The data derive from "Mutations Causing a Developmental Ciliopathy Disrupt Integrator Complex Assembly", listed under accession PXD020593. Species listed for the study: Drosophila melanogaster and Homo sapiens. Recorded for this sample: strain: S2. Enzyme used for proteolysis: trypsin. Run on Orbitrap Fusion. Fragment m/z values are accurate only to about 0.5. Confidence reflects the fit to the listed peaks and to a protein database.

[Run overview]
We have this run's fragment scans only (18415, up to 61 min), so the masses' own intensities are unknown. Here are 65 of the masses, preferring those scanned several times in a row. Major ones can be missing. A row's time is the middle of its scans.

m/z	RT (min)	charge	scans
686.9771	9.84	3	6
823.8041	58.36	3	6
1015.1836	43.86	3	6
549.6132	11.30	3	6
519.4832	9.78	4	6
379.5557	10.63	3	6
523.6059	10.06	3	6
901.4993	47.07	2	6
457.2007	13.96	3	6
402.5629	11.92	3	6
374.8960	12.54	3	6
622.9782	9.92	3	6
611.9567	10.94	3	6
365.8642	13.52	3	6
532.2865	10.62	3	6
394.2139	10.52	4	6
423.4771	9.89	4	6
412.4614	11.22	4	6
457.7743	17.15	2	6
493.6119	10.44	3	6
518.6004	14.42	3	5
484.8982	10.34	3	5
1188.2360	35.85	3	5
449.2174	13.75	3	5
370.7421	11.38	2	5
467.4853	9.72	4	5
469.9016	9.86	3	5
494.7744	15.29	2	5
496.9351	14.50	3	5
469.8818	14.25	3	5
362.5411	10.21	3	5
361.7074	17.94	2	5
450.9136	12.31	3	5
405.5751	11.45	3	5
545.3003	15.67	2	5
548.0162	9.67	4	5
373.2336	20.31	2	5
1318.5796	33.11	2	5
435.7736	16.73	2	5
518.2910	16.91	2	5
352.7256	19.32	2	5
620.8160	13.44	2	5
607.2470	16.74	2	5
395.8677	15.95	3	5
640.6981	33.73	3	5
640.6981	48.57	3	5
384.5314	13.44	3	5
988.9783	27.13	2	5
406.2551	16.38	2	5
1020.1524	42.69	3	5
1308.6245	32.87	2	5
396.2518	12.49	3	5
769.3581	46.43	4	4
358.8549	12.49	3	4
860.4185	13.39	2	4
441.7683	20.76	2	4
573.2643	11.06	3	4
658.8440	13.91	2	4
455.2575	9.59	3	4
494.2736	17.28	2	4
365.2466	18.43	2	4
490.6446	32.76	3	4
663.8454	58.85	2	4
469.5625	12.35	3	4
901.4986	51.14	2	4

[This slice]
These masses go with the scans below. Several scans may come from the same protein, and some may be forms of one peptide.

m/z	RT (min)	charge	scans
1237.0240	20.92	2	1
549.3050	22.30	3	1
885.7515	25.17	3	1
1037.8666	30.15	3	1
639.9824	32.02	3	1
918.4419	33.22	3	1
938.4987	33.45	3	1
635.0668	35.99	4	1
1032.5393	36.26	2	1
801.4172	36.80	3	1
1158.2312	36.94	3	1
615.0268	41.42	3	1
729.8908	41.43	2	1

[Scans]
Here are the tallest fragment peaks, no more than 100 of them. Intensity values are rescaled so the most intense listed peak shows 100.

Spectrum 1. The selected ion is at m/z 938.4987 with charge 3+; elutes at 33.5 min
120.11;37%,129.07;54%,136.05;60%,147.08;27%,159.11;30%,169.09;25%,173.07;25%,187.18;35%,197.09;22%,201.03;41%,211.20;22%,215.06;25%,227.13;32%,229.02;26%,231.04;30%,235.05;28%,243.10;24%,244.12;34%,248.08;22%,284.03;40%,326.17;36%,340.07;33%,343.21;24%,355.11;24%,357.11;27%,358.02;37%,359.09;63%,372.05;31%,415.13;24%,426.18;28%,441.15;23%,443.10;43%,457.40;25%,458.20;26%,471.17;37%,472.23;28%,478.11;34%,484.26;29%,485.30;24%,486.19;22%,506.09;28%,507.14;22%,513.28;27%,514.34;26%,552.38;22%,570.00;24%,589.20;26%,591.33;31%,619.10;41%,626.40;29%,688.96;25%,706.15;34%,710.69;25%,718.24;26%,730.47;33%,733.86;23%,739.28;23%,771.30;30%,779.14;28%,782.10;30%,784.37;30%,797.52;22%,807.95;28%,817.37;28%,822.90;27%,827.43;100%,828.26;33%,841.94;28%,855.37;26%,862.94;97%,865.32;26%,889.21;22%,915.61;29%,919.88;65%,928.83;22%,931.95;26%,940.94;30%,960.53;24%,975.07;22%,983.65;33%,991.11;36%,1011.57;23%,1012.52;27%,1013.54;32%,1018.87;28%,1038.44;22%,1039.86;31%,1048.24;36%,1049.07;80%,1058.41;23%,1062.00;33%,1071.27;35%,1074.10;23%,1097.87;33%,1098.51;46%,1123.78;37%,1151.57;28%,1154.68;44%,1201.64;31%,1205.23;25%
Suggested sequence: TEQFLVEEIAPLELGEAC(+57.02)TAVLRPK
Assignment confidence: 99%
Peak labels:
147.08	y1+
244.12	y2+
513.28	y4+
784.37	y7+
1201.64	y11+
779.14	y14++
827.43	y15++
862.94	y16++
919.88	y17++
1098.51	y20++
1154.68	y21++
231.04	b2+
359.09	b3+
506.09	b4+
619.10	b5+
718.24	b6+
129.07	y1-H2O+
120.11	F immonium

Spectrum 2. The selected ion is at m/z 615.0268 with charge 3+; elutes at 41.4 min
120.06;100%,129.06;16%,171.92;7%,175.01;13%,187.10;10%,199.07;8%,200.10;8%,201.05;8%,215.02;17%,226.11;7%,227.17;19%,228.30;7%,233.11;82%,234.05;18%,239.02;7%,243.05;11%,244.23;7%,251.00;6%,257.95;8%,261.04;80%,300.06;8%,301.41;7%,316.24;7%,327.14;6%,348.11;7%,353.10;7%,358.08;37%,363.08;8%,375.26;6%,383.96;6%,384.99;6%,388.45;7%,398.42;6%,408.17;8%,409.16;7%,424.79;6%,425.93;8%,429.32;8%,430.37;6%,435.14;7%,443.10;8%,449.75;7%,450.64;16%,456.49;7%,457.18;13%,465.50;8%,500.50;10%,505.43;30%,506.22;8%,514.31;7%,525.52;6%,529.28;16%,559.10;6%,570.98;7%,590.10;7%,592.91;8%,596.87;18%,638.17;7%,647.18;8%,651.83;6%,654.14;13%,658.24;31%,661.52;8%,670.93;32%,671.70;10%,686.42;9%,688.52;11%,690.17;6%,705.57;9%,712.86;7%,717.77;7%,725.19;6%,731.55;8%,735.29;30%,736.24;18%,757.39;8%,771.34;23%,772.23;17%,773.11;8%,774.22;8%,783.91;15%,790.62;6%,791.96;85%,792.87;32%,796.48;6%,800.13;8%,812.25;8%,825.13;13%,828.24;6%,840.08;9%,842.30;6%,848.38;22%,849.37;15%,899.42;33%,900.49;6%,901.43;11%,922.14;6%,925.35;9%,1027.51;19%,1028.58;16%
Suggested sequence: FLLEDVVQKLEAAVLR
Assignment confidence: 99%
Peak labels:
175.01	y1+
529.28	y5+
658.24	y6+
771.34	y7+
899.42	y8+
450.64	y8++
1027.51	y9+
514.31	y9++
670.93	y12++
735.29	y13++
791.96	y14++
848.38	y15++
261.04	b2+
243.05	b2-H2O+
233.11	a2+
120.06	F immonium
900.49	y8+ 13C

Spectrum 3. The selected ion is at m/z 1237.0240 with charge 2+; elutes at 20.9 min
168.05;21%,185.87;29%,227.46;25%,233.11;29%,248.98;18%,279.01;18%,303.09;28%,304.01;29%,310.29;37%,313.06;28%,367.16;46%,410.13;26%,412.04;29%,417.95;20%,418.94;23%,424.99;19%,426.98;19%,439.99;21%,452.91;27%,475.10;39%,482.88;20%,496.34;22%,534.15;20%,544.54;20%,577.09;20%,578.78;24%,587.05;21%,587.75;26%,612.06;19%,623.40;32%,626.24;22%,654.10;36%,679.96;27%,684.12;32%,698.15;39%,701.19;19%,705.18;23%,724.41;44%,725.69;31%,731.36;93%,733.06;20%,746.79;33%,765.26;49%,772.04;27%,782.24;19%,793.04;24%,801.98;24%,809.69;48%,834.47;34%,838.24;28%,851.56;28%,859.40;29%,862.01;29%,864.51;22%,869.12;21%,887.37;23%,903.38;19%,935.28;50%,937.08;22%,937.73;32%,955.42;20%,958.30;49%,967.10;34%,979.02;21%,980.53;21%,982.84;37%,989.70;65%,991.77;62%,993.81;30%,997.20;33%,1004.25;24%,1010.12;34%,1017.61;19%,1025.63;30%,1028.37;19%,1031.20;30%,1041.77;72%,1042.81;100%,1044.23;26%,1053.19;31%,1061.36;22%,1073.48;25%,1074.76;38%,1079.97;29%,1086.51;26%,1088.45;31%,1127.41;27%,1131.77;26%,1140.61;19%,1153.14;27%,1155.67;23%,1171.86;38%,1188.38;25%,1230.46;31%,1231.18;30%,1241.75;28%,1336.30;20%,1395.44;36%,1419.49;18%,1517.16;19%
Suggested sequence: unassigned

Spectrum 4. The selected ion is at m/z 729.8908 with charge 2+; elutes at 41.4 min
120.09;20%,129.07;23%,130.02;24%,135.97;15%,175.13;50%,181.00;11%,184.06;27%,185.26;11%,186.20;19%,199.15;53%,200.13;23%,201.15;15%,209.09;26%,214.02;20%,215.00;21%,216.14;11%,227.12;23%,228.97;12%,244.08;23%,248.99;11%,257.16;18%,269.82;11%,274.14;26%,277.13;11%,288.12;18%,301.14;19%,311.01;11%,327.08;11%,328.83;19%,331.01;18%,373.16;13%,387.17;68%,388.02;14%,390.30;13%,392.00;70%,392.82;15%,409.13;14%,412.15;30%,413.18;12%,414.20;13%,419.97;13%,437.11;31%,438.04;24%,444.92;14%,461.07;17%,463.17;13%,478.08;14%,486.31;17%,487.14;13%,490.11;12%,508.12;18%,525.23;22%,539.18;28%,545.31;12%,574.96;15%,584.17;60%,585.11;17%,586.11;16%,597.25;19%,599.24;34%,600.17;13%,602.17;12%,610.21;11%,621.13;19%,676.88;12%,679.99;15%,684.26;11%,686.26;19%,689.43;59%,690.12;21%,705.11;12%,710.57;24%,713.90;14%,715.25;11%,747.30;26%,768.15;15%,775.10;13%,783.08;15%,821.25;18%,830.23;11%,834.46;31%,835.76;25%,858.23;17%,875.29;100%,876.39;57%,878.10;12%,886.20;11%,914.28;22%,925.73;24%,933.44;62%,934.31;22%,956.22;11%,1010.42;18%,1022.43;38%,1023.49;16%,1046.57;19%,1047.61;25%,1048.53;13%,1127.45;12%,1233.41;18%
Suggested sequence: (-17.03)-QPNNFFELVLVR
Assignment confidence: 99%
Peak labels:
175.13	y1+
274.14	y2+
387.17	y3+
486.31	y4+
599.24	y5+
875.29	y7+
1022.43	y8+
209.09	b2+
437.11	b4+
584.17	b5+
419.97	b4-NH3+
181.00	a2+
409.13	a4+
120.09	F immonium
388.02	y3+ 13C
585.11	b5+ 13C
600.17	y5+ 13C
876.39	y7+ 13C
1023.49	y8+ 13C

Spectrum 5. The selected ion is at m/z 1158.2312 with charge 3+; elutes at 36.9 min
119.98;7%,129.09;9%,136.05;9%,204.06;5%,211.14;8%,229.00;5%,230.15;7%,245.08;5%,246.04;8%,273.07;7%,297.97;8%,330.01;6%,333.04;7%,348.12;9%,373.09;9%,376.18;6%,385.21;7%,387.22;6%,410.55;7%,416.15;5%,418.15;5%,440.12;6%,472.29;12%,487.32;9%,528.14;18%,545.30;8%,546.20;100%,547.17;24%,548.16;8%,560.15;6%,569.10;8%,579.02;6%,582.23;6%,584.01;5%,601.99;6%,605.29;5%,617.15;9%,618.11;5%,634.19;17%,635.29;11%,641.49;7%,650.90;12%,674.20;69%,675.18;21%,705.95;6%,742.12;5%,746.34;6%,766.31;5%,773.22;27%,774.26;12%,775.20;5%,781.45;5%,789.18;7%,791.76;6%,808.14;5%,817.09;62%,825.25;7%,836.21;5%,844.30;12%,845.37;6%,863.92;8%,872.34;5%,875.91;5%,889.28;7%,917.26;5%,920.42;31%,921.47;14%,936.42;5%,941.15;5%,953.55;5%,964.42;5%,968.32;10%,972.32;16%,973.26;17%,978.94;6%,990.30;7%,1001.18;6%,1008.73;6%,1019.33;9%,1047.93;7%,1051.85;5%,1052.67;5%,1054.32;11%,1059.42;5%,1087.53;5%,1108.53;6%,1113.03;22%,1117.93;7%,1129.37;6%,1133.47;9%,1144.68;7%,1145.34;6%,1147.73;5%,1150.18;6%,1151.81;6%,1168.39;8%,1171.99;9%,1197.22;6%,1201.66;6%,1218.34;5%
Suggested sequence: FPQFNPIQTQVFNAVYNSDENVFVGAPTGSGK
Assignment confidence: 90%
Peak labels:
204.06	y2+
348.12	y4+
546.20	y6+
674.20	y8+
773.22	y9+
920.42	y10+
1019.33	y11+
1133.47	y12+
245.08	b2+
373.09	b3+
634.19	b5+
844.30	b7+
972.32	b8+
650.90	b11++
817.09	b14++
273.07	y3-H2O+
528.14	y6-H2O+
617.15	y7+ or b5-NH3+
136.05	Y immonium
547.17	y6+ 13C
675.18	y8+ 13C
774.26	y9+ 13C
845.37	b7+ 13C
921.47	y10+ 13C

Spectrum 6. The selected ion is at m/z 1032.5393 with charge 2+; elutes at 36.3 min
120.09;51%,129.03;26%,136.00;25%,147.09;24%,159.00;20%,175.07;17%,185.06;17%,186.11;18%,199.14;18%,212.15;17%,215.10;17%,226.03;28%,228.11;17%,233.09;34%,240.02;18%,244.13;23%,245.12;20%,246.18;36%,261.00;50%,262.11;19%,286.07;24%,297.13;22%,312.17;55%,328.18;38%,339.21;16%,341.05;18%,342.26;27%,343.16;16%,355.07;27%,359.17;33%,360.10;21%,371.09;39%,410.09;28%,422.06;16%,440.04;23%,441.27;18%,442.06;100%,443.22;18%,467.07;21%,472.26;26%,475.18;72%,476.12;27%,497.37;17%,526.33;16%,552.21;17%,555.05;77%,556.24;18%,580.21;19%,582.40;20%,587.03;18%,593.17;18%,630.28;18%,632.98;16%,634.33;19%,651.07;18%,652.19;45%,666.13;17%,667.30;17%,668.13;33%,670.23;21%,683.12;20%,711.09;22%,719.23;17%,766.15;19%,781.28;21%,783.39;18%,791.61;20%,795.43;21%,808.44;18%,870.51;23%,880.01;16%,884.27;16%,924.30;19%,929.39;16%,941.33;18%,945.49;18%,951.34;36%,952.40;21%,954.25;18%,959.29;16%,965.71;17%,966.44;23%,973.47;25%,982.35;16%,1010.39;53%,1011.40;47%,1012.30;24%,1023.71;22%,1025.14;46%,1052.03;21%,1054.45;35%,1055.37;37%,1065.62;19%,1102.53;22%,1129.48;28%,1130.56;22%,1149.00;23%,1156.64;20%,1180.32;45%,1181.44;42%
Suggested sequence: YPVDPQALGIPDYFEIVK
Assignment confidence: 99%
Peak labels:
147.09	y1+
246.18	y2+
359.17	y3+
1010.39	y8+
795.43	y14++
261.00	b2+
360.10	b3+
475.18	b4+
884.27	b8+
941.33	b9+
1054.45	b10+
129.03	y1-H2O+
228.11	y2-H2O+
781.28	y6-NH3+
924.30	b9-NH3+
233.09	a2+
683.12	b6-NH3+ or y12++
1023.71	p-H2O++
120.09	F immonium
476.12	b4+ 13C

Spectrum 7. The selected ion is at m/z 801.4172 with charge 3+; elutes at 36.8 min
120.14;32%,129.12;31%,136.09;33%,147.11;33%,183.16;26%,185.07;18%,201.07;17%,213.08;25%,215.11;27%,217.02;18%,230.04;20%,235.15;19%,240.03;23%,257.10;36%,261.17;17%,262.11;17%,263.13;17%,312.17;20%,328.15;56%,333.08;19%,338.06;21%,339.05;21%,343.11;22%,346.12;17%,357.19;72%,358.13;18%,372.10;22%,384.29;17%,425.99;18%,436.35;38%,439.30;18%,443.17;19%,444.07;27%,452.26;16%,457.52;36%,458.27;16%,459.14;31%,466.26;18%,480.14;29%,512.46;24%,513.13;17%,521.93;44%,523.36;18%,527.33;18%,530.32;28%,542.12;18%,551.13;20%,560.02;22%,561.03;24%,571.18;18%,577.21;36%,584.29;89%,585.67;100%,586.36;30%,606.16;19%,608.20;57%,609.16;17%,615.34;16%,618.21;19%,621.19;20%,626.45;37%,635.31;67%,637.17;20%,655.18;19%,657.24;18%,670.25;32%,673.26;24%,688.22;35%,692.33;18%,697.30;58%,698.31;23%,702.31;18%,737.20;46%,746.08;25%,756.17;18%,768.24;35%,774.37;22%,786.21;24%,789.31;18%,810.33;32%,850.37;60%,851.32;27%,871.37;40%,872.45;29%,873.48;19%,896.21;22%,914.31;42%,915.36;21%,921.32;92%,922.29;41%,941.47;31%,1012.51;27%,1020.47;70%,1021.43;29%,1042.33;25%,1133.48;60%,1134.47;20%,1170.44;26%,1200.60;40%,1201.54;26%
Suggested sequence: EAHFTSLQQQVLVALEGAFADK
Assignment confidence: 99%
Peak labels:
147.11	y1+
262.11	y2+
333.08	y3+
480.14	y4+
551.13	y5+
608.20	y6+
737.20	y7+
850.37	y8+
921.32	y9+
1020.47	y10+
1133.48	y11+
201.07	b2+
338.06	b3+
673.26	b6+
786.21	b7+
914.31	b8+
457.52	b8++
1042.33	b9+
521.93	b9++
1170.44	b10+
585.67	b10++
635.31	b11++
655.18	b6-H2O+
120.14	F immonium
609.16	y6+ 13C
851.32	y8+ 13C
915.36	b8+ 13C
922.29	y9+ 13C
1021.43	y10+ 13C
1134.47	y11+ 13C

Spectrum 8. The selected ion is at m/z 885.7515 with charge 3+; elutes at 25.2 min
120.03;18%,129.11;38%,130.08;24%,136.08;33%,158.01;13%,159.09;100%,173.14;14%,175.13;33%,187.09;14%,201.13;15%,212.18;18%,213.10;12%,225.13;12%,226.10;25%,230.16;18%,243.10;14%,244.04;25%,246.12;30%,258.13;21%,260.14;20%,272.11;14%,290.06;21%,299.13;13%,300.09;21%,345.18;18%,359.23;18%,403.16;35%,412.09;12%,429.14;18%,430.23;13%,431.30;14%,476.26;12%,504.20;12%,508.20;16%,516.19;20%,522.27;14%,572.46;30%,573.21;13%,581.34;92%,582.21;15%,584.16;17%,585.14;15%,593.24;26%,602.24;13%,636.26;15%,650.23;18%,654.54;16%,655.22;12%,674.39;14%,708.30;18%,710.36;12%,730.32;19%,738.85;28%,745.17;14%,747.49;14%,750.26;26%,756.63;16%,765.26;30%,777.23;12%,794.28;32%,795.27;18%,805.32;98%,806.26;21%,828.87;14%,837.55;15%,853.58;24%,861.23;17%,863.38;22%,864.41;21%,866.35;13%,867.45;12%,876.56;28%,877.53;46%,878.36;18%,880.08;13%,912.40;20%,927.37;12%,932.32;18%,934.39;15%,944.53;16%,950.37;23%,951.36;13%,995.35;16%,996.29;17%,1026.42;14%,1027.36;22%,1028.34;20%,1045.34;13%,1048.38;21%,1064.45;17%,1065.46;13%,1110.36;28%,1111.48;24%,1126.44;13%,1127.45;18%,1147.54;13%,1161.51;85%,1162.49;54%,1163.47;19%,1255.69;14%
Suggested sequence: RPNSFQMASSDSWPNSLNQYVAR
Assignment confidence: 99%
Peak labels:
175.13	y1+
246.12	y2+
345.18	y3+
173.14	y3++
508.20	y4+
636.26	y5+
750.26	y6+
863.38	y7+
950.37	y8+
1064.45	y9+
1161.51	y10+
581.34	y10++
674.39	y11++
1027.36	y18++
602.24	b5+
730.32	b6+
861.23	b7+
431.30	b7++
932.32	b8+
158.01	y1-NH3+
129.11	a1+
226.10	a2+
853.58	b15++ or y15-H2O++
120.03	F immonium
136.08	Y immonium
159.09	W immonium
951.36	y8+ 13C
1065.46	y9+ 13C
1162.49	y10+ 13C

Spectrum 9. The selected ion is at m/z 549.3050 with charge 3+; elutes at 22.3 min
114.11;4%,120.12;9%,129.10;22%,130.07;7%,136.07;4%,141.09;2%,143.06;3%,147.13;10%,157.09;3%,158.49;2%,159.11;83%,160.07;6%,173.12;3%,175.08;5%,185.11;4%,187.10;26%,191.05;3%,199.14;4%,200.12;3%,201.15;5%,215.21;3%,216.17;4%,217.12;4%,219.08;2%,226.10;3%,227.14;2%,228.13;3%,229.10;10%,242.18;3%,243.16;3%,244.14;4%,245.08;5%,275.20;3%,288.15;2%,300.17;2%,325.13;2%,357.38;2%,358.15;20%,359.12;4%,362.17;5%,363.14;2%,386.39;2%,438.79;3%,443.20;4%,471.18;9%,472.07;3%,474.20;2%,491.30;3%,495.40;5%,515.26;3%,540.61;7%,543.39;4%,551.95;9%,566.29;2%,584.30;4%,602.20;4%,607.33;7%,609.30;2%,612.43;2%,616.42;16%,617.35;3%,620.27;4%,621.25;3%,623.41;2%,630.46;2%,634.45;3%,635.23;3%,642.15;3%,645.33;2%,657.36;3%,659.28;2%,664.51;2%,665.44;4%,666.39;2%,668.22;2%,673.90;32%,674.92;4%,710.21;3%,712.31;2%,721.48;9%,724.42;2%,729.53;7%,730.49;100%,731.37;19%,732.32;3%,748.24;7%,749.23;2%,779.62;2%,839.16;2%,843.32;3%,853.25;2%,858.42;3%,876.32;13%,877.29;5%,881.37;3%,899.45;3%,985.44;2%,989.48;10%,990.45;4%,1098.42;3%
Suggested sequence: SVLDEIIKQEESKK
Assignment confidence: 99%
Peak labels:
147.13	y1+
275.20	y2+
362.17	y3+
491.30	y4+
620.27	y5+
748.24	y6+
876.32	y7+
989.48	y8+
551.95	y9++
616.42	y10++
673.90	y11++
730.49	y12++
187.10	b2+
300.17	b3+
657.36	b6+
129.10	y1-H2O+
721.48	y12-H2O++
159.11	a2+
749.23	y6+ 13C
877.29	y7+ 13C
990.45	y8+ 13C

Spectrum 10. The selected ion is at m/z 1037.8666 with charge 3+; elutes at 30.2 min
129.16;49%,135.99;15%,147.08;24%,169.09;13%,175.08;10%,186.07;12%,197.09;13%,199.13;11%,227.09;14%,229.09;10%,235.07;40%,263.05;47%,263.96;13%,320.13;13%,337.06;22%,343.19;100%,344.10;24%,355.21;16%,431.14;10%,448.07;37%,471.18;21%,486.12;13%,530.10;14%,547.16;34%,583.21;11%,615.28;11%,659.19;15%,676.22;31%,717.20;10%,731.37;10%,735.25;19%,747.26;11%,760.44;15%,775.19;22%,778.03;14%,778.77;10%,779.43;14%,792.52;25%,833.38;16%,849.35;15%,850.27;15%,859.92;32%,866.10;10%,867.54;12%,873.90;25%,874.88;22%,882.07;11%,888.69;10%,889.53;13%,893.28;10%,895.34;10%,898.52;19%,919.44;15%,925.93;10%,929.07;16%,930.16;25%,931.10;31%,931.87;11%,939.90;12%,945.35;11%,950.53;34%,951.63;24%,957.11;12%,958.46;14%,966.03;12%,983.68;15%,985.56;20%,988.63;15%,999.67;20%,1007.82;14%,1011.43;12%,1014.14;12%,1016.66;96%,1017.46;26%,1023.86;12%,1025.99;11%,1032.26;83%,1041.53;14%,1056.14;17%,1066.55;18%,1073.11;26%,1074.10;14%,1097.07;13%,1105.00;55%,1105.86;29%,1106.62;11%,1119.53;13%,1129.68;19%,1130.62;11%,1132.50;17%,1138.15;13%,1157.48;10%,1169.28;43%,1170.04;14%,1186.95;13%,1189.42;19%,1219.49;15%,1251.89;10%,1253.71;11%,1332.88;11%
Suggested sequence: DFGQVEVKPEM(+15.99)IGHYLGEFALTYKPVK
Assignment confidence: 99%
Peak labels:
147.08	y1+
343.19	y3+
471.18	y4+
735.25	y6+
919.44	y8+
1066.55	y9+
833.38	y14++
1105.00	y19++
1169.28	y20++
1332.88	y23++
263.05	b2+
320.13	b3+
448.07	b4+
547.16	b5+
676.22	b6+
792.52	b14++
873.90	b15++
1097.07	b19++
1132.50	b20++
229.09	y2-NH3+
431.14	b4-NH3+
659.19	b6-NH3+
235.07	a2+
747.26	a7+
135.99	Y immonium

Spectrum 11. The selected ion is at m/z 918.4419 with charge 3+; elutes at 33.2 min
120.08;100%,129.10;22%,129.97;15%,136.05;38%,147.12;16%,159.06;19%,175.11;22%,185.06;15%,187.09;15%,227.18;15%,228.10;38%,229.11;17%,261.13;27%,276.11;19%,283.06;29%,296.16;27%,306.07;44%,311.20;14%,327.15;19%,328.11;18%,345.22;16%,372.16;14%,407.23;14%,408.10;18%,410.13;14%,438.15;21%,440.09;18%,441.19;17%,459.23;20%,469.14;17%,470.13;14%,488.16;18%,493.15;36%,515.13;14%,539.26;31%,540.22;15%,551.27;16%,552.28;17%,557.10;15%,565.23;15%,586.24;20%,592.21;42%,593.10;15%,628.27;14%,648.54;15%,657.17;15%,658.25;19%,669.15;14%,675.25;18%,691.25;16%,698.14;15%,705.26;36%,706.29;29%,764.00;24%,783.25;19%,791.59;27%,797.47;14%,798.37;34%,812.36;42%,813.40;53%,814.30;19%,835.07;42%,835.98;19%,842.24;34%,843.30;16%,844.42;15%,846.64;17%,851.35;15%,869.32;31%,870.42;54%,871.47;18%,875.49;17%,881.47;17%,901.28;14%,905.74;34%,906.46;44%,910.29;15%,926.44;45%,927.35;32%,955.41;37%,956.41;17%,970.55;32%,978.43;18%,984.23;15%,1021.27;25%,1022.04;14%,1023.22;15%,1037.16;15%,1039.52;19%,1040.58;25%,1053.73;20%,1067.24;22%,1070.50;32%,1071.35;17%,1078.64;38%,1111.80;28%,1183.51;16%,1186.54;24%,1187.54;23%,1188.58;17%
Suggested sequence: SAFYEDTEAASGIDLLDLHIVGTC(+57.02)R
Assignment confidence: 99%
Peak labels:
175.11	y1+
493.15	y4+
592.21	y5+
705.26	y6+
955.41	y8+
1070.50	y9+
1183.51	y10+
791.59	y14++
835.07	y15++
870.42	y16++
906.46	y17++
970.55	y18++
1078.64	y20++
159.06	b2+
306.07	b3+
469.14	b4+
842.24	y7+ or b16++
120.08	F immonium
136.05	Y immonium
593.10	y5+ 13C
1071.35	y9+ 13C

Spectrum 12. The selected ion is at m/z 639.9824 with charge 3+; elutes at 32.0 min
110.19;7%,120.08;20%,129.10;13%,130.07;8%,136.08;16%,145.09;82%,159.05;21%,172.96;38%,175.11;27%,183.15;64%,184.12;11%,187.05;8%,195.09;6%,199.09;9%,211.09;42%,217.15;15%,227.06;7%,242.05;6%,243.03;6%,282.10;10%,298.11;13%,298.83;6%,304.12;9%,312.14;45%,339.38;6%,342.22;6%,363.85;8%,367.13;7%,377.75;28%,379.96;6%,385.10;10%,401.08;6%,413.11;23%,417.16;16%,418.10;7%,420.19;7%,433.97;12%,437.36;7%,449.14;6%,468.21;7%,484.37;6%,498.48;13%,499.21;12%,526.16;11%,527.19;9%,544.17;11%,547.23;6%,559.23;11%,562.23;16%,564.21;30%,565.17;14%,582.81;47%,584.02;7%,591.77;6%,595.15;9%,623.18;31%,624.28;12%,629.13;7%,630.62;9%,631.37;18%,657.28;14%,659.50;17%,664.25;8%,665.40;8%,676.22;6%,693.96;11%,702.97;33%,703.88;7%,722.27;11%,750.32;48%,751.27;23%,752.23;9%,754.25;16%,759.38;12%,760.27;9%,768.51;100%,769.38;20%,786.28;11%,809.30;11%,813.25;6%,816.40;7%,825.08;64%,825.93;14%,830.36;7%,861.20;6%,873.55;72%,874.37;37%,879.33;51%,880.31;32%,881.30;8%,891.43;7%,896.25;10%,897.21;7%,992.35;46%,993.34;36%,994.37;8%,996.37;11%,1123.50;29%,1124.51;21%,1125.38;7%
Suggested sequence: TAPLMSGHMIEWFLER
Assignment confidence: 99%
Peak labels:
175.11	y1+
304.12	y2+
417.16	y3+
564.21	y4+
750.32	y5+
879.33	y6+
992.35	y7+
1123.50	y8+
562.23	y8++
630.62	y9++
659.50	y10++
702.97	y11++
768.51	y12++
825.08	y13++
873.55	y14++
582.81	y14+++
172.96	b2+
547.23	y4-NH3+
759.38	y12-H2O++
145.09	a2+
242.05	a3+
120.08	F immonium
159.05	W immonium
565.17	y4+ 13C
880.31	y6+ 13C
993.34	y7+ 13C
1124.51	y8+ 13C

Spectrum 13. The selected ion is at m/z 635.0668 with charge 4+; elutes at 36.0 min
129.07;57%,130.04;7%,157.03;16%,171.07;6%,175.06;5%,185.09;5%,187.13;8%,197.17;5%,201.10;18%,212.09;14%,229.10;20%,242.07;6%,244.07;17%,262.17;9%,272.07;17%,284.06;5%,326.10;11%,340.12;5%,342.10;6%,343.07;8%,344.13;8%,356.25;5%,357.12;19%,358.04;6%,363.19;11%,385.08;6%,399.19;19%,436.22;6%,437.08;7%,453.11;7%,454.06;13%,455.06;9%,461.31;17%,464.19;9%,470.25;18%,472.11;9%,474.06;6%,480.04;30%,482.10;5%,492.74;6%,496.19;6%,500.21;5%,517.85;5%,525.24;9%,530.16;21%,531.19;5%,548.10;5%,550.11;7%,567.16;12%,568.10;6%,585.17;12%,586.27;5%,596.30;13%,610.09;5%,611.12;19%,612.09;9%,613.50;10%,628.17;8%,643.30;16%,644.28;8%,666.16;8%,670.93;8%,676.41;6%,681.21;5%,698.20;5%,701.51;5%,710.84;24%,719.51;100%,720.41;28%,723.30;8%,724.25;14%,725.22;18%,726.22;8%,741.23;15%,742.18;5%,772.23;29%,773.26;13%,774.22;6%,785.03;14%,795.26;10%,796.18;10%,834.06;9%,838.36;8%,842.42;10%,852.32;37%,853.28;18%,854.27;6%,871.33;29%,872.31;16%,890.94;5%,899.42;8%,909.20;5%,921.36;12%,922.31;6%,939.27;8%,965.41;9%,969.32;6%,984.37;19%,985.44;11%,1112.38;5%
Suggested sequence: GVDLDQLLDMPNNQLVELMHSR
Assignment confidence: 99%
Peak labels:
175.06	y1+
262.17	y2+
399.19	y3+
530.16	y4+
643.30	y5+
772.23	y6+
871.33	y7+
984.37	y8+
1112.38	y9+
670.93	y11++
719.51	y12++
480.04	y12+++
785.03	y13++
842.42	y14++
157.03	b2+
272.07	b3+
385.08	b4+
500.21	b5+
628.17	b6+
741.23	b7+
969.32	b9+
834.06	b15++
482.10	b5-H2O+
611.12	b6-NH3+
723.30	b7-H2O+
724.25	b7-NH3+
129.07	a2+
244.07	a3+ or y2-H2O+
531.19	y4+ 13C
612.09	b6-NH3+ 13C
644.28	y5+ 13C
742.18	b7+ 13C
773.26	y6+ 13C
872.31	y7+ 13C
985.44	y8+ 13C

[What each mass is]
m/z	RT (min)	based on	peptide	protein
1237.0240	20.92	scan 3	unknown	-
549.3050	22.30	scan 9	SVLDEIIKQEESKK	kin17
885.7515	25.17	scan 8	RPNSFQMASSDSWPNSLNQYVAR	LD18192p (B3DNL8)
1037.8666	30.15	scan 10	DFGQVEVKPEM(+15.99)IGHYLGEFALTYKPVK	RpS15
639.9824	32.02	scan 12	TAPLMSGHMIEWFLER	LD18192p (B3DNL8)
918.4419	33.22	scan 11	SAFYEDTEAASGIDLLDLHIVGTC(+57.02)R	LD18192p (B3DNL8)
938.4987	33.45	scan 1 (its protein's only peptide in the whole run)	TEQFLVEEIAPLELGEAC(+57.02)TAVLRPK	Orc3 (rests on one peptide)
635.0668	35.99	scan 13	GVDLDQLLDMPNNQLVELMHSR	RpS15
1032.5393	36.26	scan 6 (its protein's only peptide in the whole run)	YPVDPQALGIPDYFEIVK	nej (rests on one peptide)
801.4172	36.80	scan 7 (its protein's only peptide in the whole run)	EAHFTSLQQQVLVALEGAFADK	CG4622 (rests on one peptide)
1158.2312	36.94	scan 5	FPQFNPIQTQVFNAVYNSDENVFVGAPTGSGK	Brr2
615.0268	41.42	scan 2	FLLEDVVQKLEAAVLR	Fancd2
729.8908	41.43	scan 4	(-17.03)-QPNNFFELVLVR	Fancd2

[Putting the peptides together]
- Scans 2 and 4: 2 peptides of Fanconi anemia group D2 protein homolog (Fancd2, Q8MYL1). These scans cover residues 85-96 and 993-1008 of its 1478 residues.
- Scans 8, 11 and 12: 3 peptides of LD18192p (B3DNL8). These scans cover residues 368-390, 685-709 and 876-891 of its 953 residues.
- Scans 10 and 13: 2 peptides of 40S ribosomal protein S15 (RpS15, Q7JZW2). These scans cover residues 22-43 and 104-130 of its 148 residues.